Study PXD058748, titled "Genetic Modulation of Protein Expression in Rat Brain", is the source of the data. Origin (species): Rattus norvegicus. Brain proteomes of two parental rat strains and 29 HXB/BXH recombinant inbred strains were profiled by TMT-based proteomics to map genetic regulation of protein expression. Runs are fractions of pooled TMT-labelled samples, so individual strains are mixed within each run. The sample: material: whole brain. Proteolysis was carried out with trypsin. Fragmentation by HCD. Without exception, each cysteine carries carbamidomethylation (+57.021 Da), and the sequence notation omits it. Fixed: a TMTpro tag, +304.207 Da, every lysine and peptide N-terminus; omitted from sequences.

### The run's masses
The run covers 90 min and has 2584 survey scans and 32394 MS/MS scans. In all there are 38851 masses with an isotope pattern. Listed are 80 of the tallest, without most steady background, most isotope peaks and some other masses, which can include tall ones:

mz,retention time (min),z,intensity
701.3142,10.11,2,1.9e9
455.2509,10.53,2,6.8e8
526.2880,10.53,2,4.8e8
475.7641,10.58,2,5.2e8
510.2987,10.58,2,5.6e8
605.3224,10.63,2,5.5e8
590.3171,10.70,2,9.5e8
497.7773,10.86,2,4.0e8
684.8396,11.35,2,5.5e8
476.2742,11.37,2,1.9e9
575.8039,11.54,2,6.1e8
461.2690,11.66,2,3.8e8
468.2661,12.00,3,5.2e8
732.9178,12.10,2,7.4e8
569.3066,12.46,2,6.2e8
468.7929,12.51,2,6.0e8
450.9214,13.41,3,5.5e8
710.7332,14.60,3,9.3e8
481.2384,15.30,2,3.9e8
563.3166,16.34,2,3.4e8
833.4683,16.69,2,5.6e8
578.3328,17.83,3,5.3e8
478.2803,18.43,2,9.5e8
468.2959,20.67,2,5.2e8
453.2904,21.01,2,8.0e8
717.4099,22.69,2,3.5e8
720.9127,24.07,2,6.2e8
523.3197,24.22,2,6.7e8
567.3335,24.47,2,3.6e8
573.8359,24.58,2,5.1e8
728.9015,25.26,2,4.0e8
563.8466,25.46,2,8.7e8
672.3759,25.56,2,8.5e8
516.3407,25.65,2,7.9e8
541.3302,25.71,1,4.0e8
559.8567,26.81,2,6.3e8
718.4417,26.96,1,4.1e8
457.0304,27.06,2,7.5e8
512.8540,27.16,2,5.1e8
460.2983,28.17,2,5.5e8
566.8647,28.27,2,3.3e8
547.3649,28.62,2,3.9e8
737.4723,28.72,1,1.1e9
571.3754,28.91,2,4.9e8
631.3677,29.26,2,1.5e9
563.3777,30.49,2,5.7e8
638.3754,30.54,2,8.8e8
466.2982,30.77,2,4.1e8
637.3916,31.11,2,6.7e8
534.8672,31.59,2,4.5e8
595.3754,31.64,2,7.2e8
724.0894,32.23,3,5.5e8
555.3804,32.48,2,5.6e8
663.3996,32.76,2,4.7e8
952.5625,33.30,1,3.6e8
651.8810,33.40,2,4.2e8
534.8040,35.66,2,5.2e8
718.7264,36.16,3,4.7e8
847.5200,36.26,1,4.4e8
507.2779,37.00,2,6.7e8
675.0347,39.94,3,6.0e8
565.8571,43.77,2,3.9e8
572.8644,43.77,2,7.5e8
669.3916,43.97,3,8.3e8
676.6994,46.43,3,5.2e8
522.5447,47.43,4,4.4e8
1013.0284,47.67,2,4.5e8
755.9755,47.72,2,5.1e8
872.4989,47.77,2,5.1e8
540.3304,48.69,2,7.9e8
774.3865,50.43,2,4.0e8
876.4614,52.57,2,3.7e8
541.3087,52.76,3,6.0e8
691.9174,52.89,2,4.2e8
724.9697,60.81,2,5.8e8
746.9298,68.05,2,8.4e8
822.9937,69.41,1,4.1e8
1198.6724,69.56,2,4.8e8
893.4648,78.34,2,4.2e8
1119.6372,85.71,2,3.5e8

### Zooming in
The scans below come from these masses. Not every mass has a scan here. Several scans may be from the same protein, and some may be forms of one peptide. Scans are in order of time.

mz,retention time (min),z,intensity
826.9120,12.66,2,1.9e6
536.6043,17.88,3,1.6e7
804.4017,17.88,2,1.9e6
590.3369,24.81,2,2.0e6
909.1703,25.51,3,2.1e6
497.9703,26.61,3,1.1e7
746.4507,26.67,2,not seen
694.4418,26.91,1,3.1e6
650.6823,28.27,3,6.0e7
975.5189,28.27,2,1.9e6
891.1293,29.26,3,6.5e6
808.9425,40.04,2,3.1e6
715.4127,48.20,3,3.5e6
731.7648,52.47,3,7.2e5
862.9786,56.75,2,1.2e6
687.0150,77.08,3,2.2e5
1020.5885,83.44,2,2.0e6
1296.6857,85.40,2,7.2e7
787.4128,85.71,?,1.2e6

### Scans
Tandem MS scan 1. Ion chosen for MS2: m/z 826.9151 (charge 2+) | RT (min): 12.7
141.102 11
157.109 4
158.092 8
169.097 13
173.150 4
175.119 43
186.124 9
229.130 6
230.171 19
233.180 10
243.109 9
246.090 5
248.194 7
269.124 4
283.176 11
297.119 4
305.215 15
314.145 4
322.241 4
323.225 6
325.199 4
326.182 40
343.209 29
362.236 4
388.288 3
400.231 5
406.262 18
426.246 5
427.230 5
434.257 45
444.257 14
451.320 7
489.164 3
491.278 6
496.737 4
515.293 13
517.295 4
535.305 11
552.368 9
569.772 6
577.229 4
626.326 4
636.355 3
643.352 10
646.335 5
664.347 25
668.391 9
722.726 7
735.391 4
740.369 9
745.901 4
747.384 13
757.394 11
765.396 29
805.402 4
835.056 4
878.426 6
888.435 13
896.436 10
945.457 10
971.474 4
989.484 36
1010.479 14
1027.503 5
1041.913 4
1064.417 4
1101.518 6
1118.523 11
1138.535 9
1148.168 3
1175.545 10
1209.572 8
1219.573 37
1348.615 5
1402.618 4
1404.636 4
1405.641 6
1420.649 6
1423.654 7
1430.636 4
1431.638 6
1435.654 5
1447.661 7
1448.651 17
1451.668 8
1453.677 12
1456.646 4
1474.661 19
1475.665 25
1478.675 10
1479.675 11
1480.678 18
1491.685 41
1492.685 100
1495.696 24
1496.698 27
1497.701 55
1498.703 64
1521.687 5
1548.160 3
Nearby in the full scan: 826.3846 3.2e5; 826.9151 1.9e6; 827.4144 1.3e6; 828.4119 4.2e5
Sequence: ETETMNQATPAR (near certain)
Protein: Calcium dependent secretion activator 2 (Cadps2, A0A8I6GDI0)
Marked peaks:
157.109	y1-H2O
158.092	y1-NH3
175.119	y1
229.130	y2-NH3
305.215	tag ion
314.145	int. NQA
325.199	y3-H2O
326.182	y3-NH3
343.209	y3
406.262	a1
426.246	y4-H2O
427.230	y4-NH3
434.257	b1
444.257	y4
515.293	y5
517.295	b2-H2O
535.305	b2
626.326	y6-NH3
636.355	a3
643.352	y6
646.335	b3-H2O
664.347	b3
740.369	y7-NH3
747.384	b4-H2O
757.394	y7
765.396	b4
878.426	b5-H2O
888.435	y8
896.436	b5
971.474	y9-H2O
989.484	y9
1010.479	b6
1118.523	y10
1138.535	b7
1209.572	b8
1219.573	y11

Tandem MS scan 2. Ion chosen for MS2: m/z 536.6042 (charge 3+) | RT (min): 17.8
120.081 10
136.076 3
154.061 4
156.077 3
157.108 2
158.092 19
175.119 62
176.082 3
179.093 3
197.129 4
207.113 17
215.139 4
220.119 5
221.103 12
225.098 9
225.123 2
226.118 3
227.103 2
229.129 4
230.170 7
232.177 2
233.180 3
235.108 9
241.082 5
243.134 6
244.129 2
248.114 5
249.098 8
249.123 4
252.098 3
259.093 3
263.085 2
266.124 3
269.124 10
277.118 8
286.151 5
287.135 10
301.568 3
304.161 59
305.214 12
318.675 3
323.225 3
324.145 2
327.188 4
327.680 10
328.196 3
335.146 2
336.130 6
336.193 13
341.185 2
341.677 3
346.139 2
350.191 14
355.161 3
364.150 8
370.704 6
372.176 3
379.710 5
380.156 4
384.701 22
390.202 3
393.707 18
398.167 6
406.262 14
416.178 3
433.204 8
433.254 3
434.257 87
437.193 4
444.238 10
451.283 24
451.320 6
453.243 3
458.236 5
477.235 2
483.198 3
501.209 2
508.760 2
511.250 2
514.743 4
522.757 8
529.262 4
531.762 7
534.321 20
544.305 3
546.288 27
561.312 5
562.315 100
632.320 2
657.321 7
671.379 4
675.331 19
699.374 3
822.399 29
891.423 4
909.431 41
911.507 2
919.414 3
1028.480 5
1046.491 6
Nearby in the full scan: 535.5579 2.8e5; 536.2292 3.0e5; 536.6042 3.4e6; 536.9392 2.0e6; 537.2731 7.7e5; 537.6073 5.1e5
Sequence: EQHSFELEER (near certain)
Protein: Atlastin-3 (Atl3, Q0ZHH6)
Marked peaks:
120.081	Imm-F
157.108	y1-H2O
158.092	y1-NH3
175.119	y1
207.113	int. SF-CO
215.139	int. EL-CO
225.098	int. HS
225.123	int. EL-H2O
235.108	int. SF
241.082	int. EE-H2O
243.134	int. EL
249.123	int. FE-CO
259.093	int. EE
266.124	int. QH
277.118	int. FE
286.151	y2-H2O
287.135	y2-NH3
304.161	y2
305.214	tag ion
341.185	b3-H2O(2+)
341.677	b3-NH3(2+)
346.139	int. SFE-H2O
350.191	b3(2+)
364.150	int. SFE
372.176	int. ELE
384.701	b4-H2O(2+)
390.202	int. FEL
393.707	b4(2+)
406.262	a1
416.178	y3-NH3
433.204	y3
434.257	b1
458.236	b5-H2O(2+)
477.235	int. SFEL
501.209	int. HSFE
514.743	y8-H2O(2+)
522.757	b6-H2O(2+)
529.262	y4-NH3
531.762	b6(2+)
534.321	a2
544.305	b2-H2O
546.288	y4
562.315	b2
657.321	y5-H2O
671.379	a3
675.331	y5
699.374	b3
822.399	y6
891.423	y7-H2O
909.431	y7
1028.480	y8-H2O
1046.491	y8

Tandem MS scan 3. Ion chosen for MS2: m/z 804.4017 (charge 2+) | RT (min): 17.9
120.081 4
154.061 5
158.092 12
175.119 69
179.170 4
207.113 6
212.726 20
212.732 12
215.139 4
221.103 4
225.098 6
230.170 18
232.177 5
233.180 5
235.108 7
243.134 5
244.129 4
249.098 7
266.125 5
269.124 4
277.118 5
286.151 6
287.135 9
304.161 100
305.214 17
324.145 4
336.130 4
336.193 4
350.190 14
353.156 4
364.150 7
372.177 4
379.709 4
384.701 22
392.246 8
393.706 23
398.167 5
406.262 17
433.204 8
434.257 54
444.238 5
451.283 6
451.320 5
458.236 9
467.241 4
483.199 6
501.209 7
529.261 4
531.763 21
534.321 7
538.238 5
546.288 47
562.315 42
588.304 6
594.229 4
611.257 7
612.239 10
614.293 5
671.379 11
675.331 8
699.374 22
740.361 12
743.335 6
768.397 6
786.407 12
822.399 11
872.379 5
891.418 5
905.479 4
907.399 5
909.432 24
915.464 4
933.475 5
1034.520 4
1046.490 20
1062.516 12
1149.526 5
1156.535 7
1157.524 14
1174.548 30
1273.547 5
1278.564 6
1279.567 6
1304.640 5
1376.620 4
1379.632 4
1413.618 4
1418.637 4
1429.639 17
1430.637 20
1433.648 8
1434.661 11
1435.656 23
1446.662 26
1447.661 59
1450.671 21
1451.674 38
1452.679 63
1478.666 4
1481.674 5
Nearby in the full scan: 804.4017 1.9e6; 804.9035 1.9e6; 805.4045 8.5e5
The same neutral mass as scan 2, at another charge and at about the same time. The peaks in common include scan 2's y1, y2, y3, y4, y5, y6, y7 and y8.
Sequence: EQHSFELEER (near certain)
Protein: Atlastin-3 (Atl3, Q0ZHH6)
Marked peaks:
120.081	Imm-F
158.092	y1-NH3
175.119	y1
207.113	int. SF-CO
215.139	int. EL-CO
225.098	int. HS
235.108	int. SF
243.134	int. EL
266.125	int. QH
277.118	int. FE
286.151	y2-H2O
287.135	y2-NH3
304.161	y2
305.214	tag ion
353.156	int. QHS
364.150	int. SFE
372.177	int. ELE
406.262	a1
433.204	y3
434.257	b1
458.236	b5-H2O(2+)
467.241	b5(2+)
501.209	int. HSFE
529.261	y4-NH3
531.763	b6(2+)
534.321	a2
546.288	y4
562.315	b2
588.304	b7(2+)
671.379	a3
675.331	y5
699.374	b3
768.397	b4-H2O
786.407	b4
822.399	y6
891.418	y7-H2O
905.479	a5
909.432	y7
915.464	b5-H2O
933.475	b5
1034.520	a6
1046.490	y8
1062.516	b6
1156.535	y9-H2O
1157.524	y9-NH3
1174.548	y9
1304.640	b8

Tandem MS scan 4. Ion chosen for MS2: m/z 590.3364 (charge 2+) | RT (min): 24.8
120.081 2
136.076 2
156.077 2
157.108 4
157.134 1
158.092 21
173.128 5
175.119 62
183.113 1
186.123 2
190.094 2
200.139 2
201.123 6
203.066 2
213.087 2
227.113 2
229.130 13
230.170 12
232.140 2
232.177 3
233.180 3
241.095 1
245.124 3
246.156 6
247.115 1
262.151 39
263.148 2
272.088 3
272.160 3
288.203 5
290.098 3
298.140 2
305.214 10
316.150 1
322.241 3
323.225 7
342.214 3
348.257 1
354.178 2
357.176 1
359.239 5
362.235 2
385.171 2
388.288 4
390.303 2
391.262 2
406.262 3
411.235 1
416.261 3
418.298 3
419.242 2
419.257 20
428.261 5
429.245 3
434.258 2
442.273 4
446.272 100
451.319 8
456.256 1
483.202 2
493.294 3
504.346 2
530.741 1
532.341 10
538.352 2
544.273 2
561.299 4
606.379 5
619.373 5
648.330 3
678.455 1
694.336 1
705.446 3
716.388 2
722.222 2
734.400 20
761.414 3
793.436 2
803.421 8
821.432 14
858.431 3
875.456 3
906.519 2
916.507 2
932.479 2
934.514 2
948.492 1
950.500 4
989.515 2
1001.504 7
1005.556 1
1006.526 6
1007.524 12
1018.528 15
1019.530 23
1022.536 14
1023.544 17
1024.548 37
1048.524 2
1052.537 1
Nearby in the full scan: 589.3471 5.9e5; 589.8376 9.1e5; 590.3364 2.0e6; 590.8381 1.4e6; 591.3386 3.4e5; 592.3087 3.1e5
Sequence: NLSDSLAR (near certain)
Protein: Glutathione hydrolase 7 (Ggt7, Q99MZ4)
Marked peaks:
157.108	y1-H2O
158.092	y1-NH3
173.128	int. LS-CO
175.119	y1
183.113	int. LS-H2O
201.123	int. LS
203.066	int. SD
229.130	y2-NH3
246.156	y2
272.088	int. SDS-H2O
272.160	int. SLA
290.098	int. SDS
298.140	int. LSD-H2O
305.214	tag ion
316.150	int. LSD
342.214	y3-NH3
359.239	y3
391.262	a1
419.257	b1
428.261	y4-H2O
429.245	y4-NH3
446.272	y4
504.346	a2
532.341	b2
544.273	y5-NH3
561.299	y5
619.373	b3
648.330	y6
716.388	b4-H2O
734.400	b4
761.414	y7
793.436	a5
803.421	b5-H2O
821.432	b5
906.519	a6
916.507	b6-H2O
934.514	b6
1005.556	b7

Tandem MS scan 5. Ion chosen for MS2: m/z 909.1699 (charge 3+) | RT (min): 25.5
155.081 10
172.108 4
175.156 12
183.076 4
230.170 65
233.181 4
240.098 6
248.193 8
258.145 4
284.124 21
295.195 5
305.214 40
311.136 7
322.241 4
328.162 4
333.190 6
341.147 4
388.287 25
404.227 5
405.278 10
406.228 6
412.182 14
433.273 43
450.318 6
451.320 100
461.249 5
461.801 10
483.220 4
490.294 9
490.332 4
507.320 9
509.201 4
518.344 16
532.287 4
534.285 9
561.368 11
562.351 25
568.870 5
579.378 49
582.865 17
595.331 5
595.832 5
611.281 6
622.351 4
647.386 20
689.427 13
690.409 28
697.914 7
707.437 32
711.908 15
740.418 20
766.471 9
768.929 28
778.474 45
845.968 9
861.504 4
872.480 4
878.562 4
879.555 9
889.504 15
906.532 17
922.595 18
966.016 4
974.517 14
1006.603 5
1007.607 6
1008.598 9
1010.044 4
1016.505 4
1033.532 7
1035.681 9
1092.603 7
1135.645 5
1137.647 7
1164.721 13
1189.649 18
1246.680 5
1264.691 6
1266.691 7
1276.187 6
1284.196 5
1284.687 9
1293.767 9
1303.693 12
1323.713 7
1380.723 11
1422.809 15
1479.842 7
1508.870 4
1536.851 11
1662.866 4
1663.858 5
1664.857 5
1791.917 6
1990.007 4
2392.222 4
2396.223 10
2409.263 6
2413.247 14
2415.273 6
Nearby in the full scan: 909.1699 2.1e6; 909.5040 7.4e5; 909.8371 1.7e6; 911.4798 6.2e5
Sequence: QGKLEEEGGPGEQAQQK (near certain)
Protein: Transcription elongation factor A like 5 (Tceal5, M0RDJ7)
Marked peaks:
155.081	int. GP
284.124	int. PGE
305.214	tag ion
328.162	int. QAQ
341.147	int. EGGP
405.278	a1
412.182	int. PGEQ
433.273	b1
451.320	y1
461.801	b3(2+)
483.220	int. PGEQA
490.294	b2
490.332	int. GK
518.344	b4(2+)
561.368	y2-H2O
562.351	y2-NH3
579.378	y2
582.865	b5(2+)
595.331	y8(2+)
595.832	y8(2+)+i
611.281	int. PGEQAQ
647.386	b6(2+)
689.427	y3-H2O
690.409	y3-NH3
707.437	y3
711.908	b7(2+)
740.418	b8(2+)
768.929	b9(2+)
778.474	y4
845.968	b11(2+)
889.504	y5-NH3
906.532	y5
922.595	b3
974.517	b13(2+)
1010.044	b14(2+)
1035.681	b4
1092.603	y7
1164.721	b5
1189.649	y8
1246.680	y9
1293.767	b6
1303.693	y10
1422.809	b7
1479.842	b8
1536.851	b9

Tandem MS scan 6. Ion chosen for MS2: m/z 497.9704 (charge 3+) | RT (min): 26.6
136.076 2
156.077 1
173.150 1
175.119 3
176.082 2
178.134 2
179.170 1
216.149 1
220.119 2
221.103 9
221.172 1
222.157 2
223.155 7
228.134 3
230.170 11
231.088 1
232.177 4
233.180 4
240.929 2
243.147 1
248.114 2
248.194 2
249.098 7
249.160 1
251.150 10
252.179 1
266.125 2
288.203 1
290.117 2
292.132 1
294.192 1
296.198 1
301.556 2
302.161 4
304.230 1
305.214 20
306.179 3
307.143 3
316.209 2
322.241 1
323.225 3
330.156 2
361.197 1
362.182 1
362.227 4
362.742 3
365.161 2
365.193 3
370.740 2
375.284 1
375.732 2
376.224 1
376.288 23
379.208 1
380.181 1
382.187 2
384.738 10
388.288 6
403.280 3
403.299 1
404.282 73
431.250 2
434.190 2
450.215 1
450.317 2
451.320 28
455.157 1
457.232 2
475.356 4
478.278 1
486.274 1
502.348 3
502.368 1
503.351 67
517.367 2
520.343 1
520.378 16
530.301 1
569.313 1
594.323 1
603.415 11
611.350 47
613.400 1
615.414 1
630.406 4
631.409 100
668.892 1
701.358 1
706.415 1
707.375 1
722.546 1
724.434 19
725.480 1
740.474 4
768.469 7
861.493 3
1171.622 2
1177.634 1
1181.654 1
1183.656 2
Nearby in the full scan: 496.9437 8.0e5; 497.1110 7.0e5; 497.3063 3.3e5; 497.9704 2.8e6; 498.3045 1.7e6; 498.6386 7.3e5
Sequence: VVQHLCK (near certain)
Protein: Protein THEM6 (Them6, Q5XIE1)
Marked peaks:
223.155	int. HL-CO
228.134	int. VQ
251.150	int. HL
266.125	int. QH
305.214	tag ion
306.179	y2(2+)
365.193	int. VQH
375.732	b4-H2O(2+)
376.224	b4-NH3(2+)
376.288	a1
379.208	int. QHL
384.738	b4(2+)
404.282	b1
431.250	y4(2+)
451.320	y1
475.356	a2
478.278	int. VQHL
503.351	b2
594.323	y2-NH3
603.415	a3
611.350	y2
613.400	b3-H2O
631.409	b3
724.434	y3
740.474	a4
768.469	b4
861.493	y4

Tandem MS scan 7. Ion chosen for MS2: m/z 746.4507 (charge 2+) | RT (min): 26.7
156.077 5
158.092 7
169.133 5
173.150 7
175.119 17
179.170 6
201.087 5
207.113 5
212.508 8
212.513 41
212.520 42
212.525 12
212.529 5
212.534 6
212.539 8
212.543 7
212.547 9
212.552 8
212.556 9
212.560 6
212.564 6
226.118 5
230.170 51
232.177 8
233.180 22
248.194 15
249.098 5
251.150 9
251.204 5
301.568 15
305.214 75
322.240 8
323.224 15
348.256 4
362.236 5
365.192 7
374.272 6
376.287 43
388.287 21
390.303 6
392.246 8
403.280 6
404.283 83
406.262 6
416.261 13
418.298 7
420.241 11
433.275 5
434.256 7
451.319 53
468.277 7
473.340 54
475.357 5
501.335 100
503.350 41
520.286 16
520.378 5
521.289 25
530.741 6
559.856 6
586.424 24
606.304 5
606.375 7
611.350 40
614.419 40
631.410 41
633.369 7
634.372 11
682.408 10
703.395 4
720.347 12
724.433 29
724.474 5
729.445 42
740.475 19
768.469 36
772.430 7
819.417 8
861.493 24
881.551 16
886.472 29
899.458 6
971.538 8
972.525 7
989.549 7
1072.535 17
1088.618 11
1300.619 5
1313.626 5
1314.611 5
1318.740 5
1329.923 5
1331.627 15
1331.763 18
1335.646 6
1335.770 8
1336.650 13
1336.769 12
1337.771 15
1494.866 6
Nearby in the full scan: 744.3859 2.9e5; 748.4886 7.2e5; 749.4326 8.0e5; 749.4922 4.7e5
The same neutral mass as scan 6, at another charge and at about the same time. The peaks in common include scan 6's b1, b2, b3, b4, y1, y2, y3 and y4.
Sequence: VVQHLCK (near certain)
Protein: Protein THEM6 (Them6, Q5XIE1)
Marked peaks:
305.214	tag ion
365.192	int. VQH
376.287	a1
404.283	b1
451.319	y1
475.357	a2
503.350	b2
611.350	y2
631.410	b3
724.433	y3
740.475	a4
768.469	b4
861.493	y4
881.551	b5
972.525	y5-NH3
989.549	y5
1088.618	y6

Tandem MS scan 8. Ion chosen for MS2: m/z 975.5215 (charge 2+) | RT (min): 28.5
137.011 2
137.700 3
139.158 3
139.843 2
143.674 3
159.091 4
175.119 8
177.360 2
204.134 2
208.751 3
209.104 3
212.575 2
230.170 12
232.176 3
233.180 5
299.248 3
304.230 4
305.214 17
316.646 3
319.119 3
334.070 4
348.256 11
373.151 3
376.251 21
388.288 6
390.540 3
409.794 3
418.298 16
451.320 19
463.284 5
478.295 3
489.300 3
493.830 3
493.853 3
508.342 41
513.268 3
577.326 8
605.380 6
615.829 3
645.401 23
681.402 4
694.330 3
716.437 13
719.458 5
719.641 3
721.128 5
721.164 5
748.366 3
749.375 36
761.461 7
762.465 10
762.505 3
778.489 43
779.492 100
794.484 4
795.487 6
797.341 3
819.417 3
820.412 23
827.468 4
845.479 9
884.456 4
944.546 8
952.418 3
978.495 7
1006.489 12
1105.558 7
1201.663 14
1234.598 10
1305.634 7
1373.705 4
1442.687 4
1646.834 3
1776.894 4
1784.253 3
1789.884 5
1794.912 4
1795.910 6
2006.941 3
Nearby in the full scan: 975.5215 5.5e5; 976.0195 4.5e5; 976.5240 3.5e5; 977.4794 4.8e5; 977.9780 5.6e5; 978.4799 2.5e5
Sequence: ASNGDAWVEAHGK (near certain)
Protein: Stress-70 protein, mitochondrial (Hspa9, P48721)
Marked peaks:
159.091	Imm-W
209.104	int. AH
305.214	tag ion
348.256	a1
373.151	int. DAW
376.251	b1
451.320	y1
463.284	b2
508.342	y2
577.326	b3
645.401	y3
716.437	y4
749.375	b5
820.412	b6
827.468	y5-H2O
845.479	y5
944.546	y6
978.495	a7
1006.489	b7
1105.558	b8
1201.663	y8
1234.598	b9
1305.634	b10
1373.705	y10
1442.687	b11

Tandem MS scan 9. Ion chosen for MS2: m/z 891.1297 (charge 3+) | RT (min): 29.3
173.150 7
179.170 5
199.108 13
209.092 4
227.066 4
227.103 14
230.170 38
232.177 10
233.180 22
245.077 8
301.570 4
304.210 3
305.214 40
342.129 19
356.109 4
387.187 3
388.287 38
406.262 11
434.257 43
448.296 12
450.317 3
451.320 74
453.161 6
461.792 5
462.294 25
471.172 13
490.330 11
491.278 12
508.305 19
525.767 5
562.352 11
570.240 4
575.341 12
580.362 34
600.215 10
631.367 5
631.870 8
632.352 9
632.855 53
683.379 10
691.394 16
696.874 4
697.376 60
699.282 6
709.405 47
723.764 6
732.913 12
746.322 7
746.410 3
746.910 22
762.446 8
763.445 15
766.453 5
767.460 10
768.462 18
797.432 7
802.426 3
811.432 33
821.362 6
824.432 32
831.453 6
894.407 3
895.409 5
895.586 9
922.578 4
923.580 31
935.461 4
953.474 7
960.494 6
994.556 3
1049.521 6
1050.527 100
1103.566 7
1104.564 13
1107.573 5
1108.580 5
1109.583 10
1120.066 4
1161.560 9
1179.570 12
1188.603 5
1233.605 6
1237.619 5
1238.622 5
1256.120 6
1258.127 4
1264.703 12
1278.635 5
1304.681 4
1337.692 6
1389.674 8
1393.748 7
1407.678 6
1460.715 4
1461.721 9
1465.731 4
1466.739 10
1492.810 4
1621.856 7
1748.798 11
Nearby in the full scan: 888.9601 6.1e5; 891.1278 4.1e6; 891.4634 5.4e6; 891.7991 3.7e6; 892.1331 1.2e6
Sequence: EGKPEDEVEPEDEEK (near certain)
Protein: Transcription elongation factor A like 3 (Tceal6, M0RBL8)
Marked peaks:
199.108	int. PE-CO
209.092	int. PE-H2O
227.066	int. ED-H2O
227.103	int. PE
245.077	int. ED
305.214	tag ion
342.129	int. PED
406.262	a1
434.257	b1
451.320	y1
462.294	b3(2+)
471.172	int. PEDE
490.330	int. GK
491.278	b2
525.767	y6(2+)
562.352	y2-H2O
570.240	int. PEDEV
575.341	b5(2+)
580.362	y2
600.215	int. PEDEE
632.855	b6(2+)
691.394	y3-H2O
697.376	b7(2+)
699.282	int. PEDEVE
709.405	y3
746.910	b8(2+)
802.426	b9-H2O(2+)
811.432	b9(2+)
824.432	y4
895.586	a3
923.580	b3
935.461	y5-H2O
953.474	y5
1050.527	y6
1161.560	y7-H2O
1179.570	y7
1264.703	b6
1278.635	y8
1389.674	y9-H2O
1393.748	b7
1407.678	y9
1492.810	b8
1621.856	b9
1748.798	y12

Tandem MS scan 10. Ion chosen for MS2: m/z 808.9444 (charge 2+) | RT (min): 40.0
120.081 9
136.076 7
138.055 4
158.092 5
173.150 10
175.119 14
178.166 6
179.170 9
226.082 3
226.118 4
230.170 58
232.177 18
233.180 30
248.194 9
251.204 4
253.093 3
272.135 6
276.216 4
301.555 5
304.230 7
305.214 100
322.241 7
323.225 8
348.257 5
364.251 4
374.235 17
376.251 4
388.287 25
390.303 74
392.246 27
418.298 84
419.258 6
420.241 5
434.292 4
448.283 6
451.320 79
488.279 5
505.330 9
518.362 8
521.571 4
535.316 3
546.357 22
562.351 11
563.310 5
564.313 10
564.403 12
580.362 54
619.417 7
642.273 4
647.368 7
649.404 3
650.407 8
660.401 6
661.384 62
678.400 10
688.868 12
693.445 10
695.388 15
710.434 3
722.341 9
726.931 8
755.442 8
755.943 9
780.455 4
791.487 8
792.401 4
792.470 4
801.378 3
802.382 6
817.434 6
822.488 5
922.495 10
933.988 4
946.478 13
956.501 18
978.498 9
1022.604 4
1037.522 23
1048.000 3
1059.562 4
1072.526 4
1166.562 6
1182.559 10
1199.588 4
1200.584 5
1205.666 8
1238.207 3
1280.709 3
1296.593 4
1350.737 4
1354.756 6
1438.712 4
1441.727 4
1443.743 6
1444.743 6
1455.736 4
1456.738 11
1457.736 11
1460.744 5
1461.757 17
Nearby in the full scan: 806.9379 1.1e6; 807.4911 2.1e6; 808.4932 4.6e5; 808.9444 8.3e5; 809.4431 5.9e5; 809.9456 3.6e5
Sequence: IQDFNDEK (near certain)
Protein: Vacuolar protein sorting 13 homolog D (Vps13d, A0A8I6GHP9)
Marked peaks:
120.081	Imm-F
305.214	tag ion
390.303	a1
418.298	b1
434.292	y1-NH3
451.320	y1
518.362	a2
546.357	b2
562.351	y2-H2O
580.362	y2
661.384	b3
695.388	y3
792.401	y4-NH3
922.495	b5
956.501	y5
1037.522	b6
1166.562	b7
1182.559	y7-NH3
1199.588	y7
1200.584	y7+i

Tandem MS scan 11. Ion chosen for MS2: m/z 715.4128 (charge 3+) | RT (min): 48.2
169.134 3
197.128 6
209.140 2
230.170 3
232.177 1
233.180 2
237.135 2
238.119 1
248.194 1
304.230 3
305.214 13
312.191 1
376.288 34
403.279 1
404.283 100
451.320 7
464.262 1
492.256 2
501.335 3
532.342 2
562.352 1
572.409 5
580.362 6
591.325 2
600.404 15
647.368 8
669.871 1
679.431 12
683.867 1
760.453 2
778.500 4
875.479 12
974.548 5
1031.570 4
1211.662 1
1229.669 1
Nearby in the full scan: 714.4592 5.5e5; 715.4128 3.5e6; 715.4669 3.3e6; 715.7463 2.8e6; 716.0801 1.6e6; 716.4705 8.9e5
Sequence: VQDIDVGPTHVVEK (near certain)
Protein: Vacuolar protein sorting 13 homolog D (Vps13d, A0A8I6GHP9)
Marked peaks:
209.140	int. HV-CO
237.135	int. HV
305.214	tag ion
376.288	a1
404.283	b1
451.320	y1
532.342	b2
562.352	y2-H2O
580.362	y2
647.368	b3
679.431	y3
683.867	b10(2+)
760.453	b4
778.500	y4
875.479	b5
974.548	b6
1031.570	b7
1211.662	b9-H2O
1229.669	b9

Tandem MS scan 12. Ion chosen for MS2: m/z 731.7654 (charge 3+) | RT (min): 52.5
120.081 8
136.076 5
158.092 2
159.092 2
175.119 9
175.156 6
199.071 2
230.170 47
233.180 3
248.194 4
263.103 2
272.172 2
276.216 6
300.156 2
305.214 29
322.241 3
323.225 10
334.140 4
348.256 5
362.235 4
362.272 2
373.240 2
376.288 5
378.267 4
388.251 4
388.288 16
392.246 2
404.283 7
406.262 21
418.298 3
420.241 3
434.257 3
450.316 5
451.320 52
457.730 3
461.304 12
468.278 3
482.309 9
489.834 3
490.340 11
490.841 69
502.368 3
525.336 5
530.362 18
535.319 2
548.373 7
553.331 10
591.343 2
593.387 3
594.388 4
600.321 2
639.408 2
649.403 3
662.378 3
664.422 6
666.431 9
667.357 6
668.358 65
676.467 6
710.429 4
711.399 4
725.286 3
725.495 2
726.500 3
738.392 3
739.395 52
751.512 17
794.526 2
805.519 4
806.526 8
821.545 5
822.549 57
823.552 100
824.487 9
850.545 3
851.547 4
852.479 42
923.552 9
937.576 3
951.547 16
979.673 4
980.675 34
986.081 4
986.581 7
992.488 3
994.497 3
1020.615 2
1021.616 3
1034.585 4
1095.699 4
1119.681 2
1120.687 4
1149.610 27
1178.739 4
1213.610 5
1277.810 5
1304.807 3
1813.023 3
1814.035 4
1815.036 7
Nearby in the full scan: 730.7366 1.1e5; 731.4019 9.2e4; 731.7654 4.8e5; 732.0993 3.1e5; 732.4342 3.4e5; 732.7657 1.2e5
Sequence: TFDAIVM(ox)DPKK (near certain)
Protein: Protein disulfide-isomerase A4 (Pdia4, P38659)
Marked peaks:
120.081	Imm-F
300.156	int. DAI
305.214	tag ion
334.140	int. FDA
378.267	a1
406.262	b1
451.320	y1
490.841	y3(2+)
525.336	a2
535.319	b2-H2O
553.331	b2
668.358	b3
710.429	precursor-CH4SO(3+)
711.399	a4
739.395	b4
824.487	a5
852.479	b5
923.552	a6
951.547	b6
980.675	y3
1034.585	b7-CH4SO
1095.699	y4
1149.610	b8-CH4SO
1178.739	y5-CH4SO
1213.610	b8
1277.810	y6-CH4SO

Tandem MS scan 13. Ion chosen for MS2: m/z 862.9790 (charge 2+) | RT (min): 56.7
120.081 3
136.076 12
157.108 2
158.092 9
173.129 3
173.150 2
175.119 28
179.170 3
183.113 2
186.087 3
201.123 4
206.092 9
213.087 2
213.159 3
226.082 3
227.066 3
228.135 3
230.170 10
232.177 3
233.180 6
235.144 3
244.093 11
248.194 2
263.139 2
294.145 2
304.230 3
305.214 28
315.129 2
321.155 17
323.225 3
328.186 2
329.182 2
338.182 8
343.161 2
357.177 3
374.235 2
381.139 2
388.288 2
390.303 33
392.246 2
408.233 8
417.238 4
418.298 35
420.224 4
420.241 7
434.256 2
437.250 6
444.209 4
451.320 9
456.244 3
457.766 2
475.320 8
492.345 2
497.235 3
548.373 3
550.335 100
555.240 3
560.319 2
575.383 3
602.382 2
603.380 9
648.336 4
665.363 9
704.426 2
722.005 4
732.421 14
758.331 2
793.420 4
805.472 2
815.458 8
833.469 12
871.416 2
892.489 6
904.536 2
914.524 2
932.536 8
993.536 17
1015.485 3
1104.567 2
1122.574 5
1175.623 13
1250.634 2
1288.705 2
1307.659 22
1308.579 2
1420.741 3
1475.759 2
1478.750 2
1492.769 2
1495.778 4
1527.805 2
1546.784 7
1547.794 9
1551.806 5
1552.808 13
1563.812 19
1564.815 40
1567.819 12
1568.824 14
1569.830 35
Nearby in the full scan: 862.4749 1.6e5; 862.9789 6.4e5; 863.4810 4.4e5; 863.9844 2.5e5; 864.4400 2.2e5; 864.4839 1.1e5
Sequence: IGQETVQDIVYR (near certain)
Protein: Mediator of RNA polymerase II transcription subunit 30 (Med30, A6HRF0)
Marked peaks:
136.076	Imm-Y
157.108	y1-H2O
158.092	y1-NH3
173.129	int. TV-CO
175.119	y1
183.113	int. TV-H2O
186.087	int. GQ
201.123	int. TV
213.159	int. IV
228.135	int. VQ
235.144	int. VY-CO
244.093	int. QD
263.139	int. VY
305.214	tag ion
315.129	int. GQE
321.155	y2-NH3
328.186	int. DIV
329.182	int. TVQ
338.182	y2
343.161	int. VQD
357.177	int. QDI
390.303	a1
418.298	b1
420.224	y3-NH3
437.250	y3
444.209	int. TVQD
456.244	int. VQDI
475.320	b2
550.335	y4
575.383	a3
603.380	b3
648.336	y5-NH3
665.363	y5
704.426	a4
732.421	b4
793.420	y6
805.472	a5
815.458	b5-H2O
833.469	b5
892.489	y7
904.536	a6
914.524	b6-H2O
932.536	b6
993.536	y8
1104.567	y9-H2O
1122.574	y9
1175.623	b8
1250.634	y10
1288.705	b9
1307.659	y11

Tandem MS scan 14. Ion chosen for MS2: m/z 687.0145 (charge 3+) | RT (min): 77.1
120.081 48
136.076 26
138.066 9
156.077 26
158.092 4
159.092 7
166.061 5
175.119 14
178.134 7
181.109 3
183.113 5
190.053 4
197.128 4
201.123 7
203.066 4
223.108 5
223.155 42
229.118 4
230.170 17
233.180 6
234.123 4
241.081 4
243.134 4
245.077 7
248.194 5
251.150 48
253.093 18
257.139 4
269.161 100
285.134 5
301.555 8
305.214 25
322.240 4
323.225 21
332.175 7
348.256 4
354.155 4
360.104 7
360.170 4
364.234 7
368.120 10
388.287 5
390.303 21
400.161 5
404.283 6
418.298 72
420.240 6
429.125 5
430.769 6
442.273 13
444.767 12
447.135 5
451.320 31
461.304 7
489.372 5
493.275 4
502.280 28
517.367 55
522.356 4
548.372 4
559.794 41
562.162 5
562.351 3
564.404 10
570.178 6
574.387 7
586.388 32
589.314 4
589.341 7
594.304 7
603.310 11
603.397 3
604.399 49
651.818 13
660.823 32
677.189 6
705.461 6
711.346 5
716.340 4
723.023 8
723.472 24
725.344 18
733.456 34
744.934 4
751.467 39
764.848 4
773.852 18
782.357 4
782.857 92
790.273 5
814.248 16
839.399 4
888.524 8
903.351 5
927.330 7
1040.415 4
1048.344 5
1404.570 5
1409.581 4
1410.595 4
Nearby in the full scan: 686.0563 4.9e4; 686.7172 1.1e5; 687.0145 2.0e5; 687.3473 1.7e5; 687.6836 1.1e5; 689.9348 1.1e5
Sequence: LVSFHDDSDEDLLHI (near certain)
Protein: Cation-independent mannose-6-phosphate receptor (Igf2r, G3V824)
Marked peaks:
120.081	Imm-F
201.123	int. DL-CO
203.066	int. DS
229.118	int. DL
245.077	int. DE
251.150	y2-H2O
253.093	int. HD
257.139	int. FH-CO
269.161	y2
285.134	int. FH
305.214	tag ion
360.104	int. DED
364.234	y3-H2O
368.120	int. HDD
390.303	a1
400.161	int. FHD
418.298	b1
444.767	b5(2+)
447.135	int. DSDE
489.372	a2
493.275	b6-H2O(2+)
502.280	b6(2+)
517.367	b2
559.794	b7(2+)
586.388	b3-H2O
594.304	b8-H2O(2+)
603.310	b8(2+)
604.399	b3
651.818	b9-H2O(2+)
660.823	b9(2+)
716.340	b10-H2O(2+)
723.472	a4
725.344	b10(2+)
733.456	b4-H2O
751.467	b4
773.852	b11-H2O(2+)
782.857	b11(2+)
839.399	b12(2+)
888.524	b5

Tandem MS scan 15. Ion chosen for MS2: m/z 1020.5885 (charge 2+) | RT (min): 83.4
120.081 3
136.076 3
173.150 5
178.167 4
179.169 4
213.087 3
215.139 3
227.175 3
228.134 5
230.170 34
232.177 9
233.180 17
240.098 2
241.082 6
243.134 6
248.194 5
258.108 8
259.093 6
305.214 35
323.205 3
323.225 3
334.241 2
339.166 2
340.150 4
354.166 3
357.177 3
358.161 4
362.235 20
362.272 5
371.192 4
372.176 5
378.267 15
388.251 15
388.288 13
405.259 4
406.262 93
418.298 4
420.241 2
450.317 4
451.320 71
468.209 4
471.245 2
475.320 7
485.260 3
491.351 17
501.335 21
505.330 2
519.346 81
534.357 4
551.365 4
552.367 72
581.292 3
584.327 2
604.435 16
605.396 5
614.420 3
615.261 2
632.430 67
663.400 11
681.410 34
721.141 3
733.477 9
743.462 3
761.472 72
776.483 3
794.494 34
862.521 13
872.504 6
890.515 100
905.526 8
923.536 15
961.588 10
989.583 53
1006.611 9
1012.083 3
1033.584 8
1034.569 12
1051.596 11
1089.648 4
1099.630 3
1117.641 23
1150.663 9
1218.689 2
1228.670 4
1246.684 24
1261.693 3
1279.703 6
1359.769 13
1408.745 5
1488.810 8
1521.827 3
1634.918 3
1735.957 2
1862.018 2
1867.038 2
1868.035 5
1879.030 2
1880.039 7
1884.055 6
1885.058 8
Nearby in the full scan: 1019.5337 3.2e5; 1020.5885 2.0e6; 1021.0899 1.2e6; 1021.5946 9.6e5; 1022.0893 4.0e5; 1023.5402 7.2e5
Sequence: TLLEEVQELETK (near certain)
Protein: Phospholipid-transporting ATPase (Atp8a2, A0A8I5ZQP3)
Marked peaks:
215.139	int. LE-CO
227.175	int. LL
228.134	int. VQ
240.098	int. QE-H2O
241.082	int. EE-H2O
243.134	int. LE
258.108	int. QE
259.093	int. EE
305.214	tag ion
339.166	int. EVQ-H2O
340.150	int. EEV-H2O
354.166	int. LEE-H2O
357.177	int. EVQ
358.161	int. EEV
371.192	int. QEL
372.176	int. LEE
378.267	a1
406.262	b1
451.320	y1
471.245	int. LEEV
485.260	int. LLEE
491.351	a2
501.335	b2-H2O
519.346	b2
534.357	y2-H2O
552.367	y2
604.435	a3
614.420	b3-H2O
632.430	b3
663.400	y3-H2O
681.410	y3
733.477	a4
743.462	b4-H2O
761.472	b4
776.483	y4-H2O
794.494	y4
862.521	a5
872.504	b5-H2O
890.515	b5
905.526	y5-H2O
923.536	y5
961.588	a6
989.583	b6
1012.083	precursor-NH3(2+)
1033.584	y6-H2O
1034.569	y6-NH3
1051.596	y6
1089.648	a7
1099.630	b7-H2O
1117.641	b7
1150.663	y7
1218.689	a8
1228.670	b8-H2O
1246.684	b8
1261.693	y8-H2O
1279.703	y8
1359.769	b9
1408.745	y9
1488.810	b10
1521.827	y10
1634.918	y11

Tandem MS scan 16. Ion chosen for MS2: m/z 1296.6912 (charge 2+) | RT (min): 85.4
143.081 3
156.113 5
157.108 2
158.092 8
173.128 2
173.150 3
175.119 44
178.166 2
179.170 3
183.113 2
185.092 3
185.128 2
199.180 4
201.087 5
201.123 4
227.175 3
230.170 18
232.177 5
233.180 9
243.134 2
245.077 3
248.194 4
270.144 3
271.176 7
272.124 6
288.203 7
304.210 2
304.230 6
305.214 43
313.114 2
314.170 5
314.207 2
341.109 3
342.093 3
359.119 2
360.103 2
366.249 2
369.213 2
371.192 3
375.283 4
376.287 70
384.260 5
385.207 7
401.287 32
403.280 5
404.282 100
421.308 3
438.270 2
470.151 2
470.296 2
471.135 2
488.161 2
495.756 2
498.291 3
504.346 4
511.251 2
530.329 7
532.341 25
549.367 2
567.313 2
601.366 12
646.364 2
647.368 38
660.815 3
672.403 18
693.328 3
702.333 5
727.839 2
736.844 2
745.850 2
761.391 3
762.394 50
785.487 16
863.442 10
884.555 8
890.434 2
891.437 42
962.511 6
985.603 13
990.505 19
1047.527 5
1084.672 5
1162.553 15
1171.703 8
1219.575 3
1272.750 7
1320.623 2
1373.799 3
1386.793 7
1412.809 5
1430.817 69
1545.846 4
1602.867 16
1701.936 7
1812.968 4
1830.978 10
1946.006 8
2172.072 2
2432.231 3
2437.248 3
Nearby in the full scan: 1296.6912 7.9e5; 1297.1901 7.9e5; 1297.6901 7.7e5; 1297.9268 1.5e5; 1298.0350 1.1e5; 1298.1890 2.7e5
Sequence: VQDDEVGDGTTSVTVLAAELLR (near certain)
Protein: T-complex protein 1 subunit beta (Cct2, Q5XIM9)
Marked peaks:
143.081	int. AA
157.108	y1-H2O
158.092	y1-NH3
173.128	int. VT-CO
175.119	y1
183.113	int. VT-H2O
185.128	int. LA
199.180	int. LL-CO
201.087	int. AE
201.123	int. VT
227.175	int. LL
243.134	int. EL
245.077	int. DE
271.176	y2-NH3
272.124	int. VGD
288.203	y2
305.214	tag ion
314.170	int. AEL
314.207	int. TVL
342.093	int. DDE-H2O
359.119	int. QDD
360.103	int. DDE
376.287	a1
384.260	y3-NH3
385.207	int. LAAE
401.287	y3
404.282	b1
488.161	int. QDDE
504.346	a2
530.329	y4
532.341	b2
601.366	y5
647.368	b3
672.403	y6
762.394	b4
785.487	y7
863.442	a5
884.555	y8
891.437	b5
962.511	a6
985.603	y9
990.505	b6
1047.527	b7
1084.672	y10
1162.553	b8
1171.703	y11
1219.575	b9
1272.750	y12
1320.623	b10
1373.799	y13
1412.809	y14-H2O
1430.817	y14
1545.846	y15
1602.867	y16
1701.936	y17
1812.968	y18-H2O
1830.978	y18
1946.006	y19
2172.072	y21-NH3

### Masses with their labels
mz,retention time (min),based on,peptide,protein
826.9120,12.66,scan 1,ETETMNQATPAR,Cadps2
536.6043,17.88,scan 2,EQHSFELEER,Atl3
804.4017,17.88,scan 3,EQHSFELEER,Atl3
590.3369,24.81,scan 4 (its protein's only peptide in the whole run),NLSDSLAR,Ggt7 (rests on one peptide)
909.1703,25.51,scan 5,QGKLEEEGGPGEQAQQK,Tceal5
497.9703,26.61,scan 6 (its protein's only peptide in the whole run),VVQHLCK,Them6 (rests on one peptide)
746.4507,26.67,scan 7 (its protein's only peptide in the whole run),VVQHLCK,Them6 (rests on one peptide)
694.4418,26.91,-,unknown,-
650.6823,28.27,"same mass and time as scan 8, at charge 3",ASNGDAWVEAHGK,Hspa9
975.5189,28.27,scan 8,ASNGDAWVEAHGK,Hspa9
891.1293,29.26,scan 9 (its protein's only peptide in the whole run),EGKPEDEVEPEDEEK,Tceal6 (rests on one peptide)
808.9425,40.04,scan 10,IQDFNDEK,Vps13d
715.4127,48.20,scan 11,VQDIDVGPTHVVEK,Vps13d
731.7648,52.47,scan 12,TFDAIVM(ox)DPKK,Pdia4
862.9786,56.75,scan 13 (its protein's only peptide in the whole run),IGQETVQDIVYR,Med30 (rests on one peptide)
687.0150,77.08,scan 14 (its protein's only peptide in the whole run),LVSFHDDSDEDLLHI,Igf2r (rests on one peptide)
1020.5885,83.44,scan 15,TLLEEVQELETK,Atp8a2
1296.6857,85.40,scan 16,VQDDEVGDGTTSVTVLAAELLR,Cct2
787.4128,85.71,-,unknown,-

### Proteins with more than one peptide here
- Scans 10 and 11: 2 peptides of Vacuolar protein sorting 13 homolog D (Vps13d, A0A8I6GHP9). These scans cover residues 94-101 and 839-852 of its 4390 residues.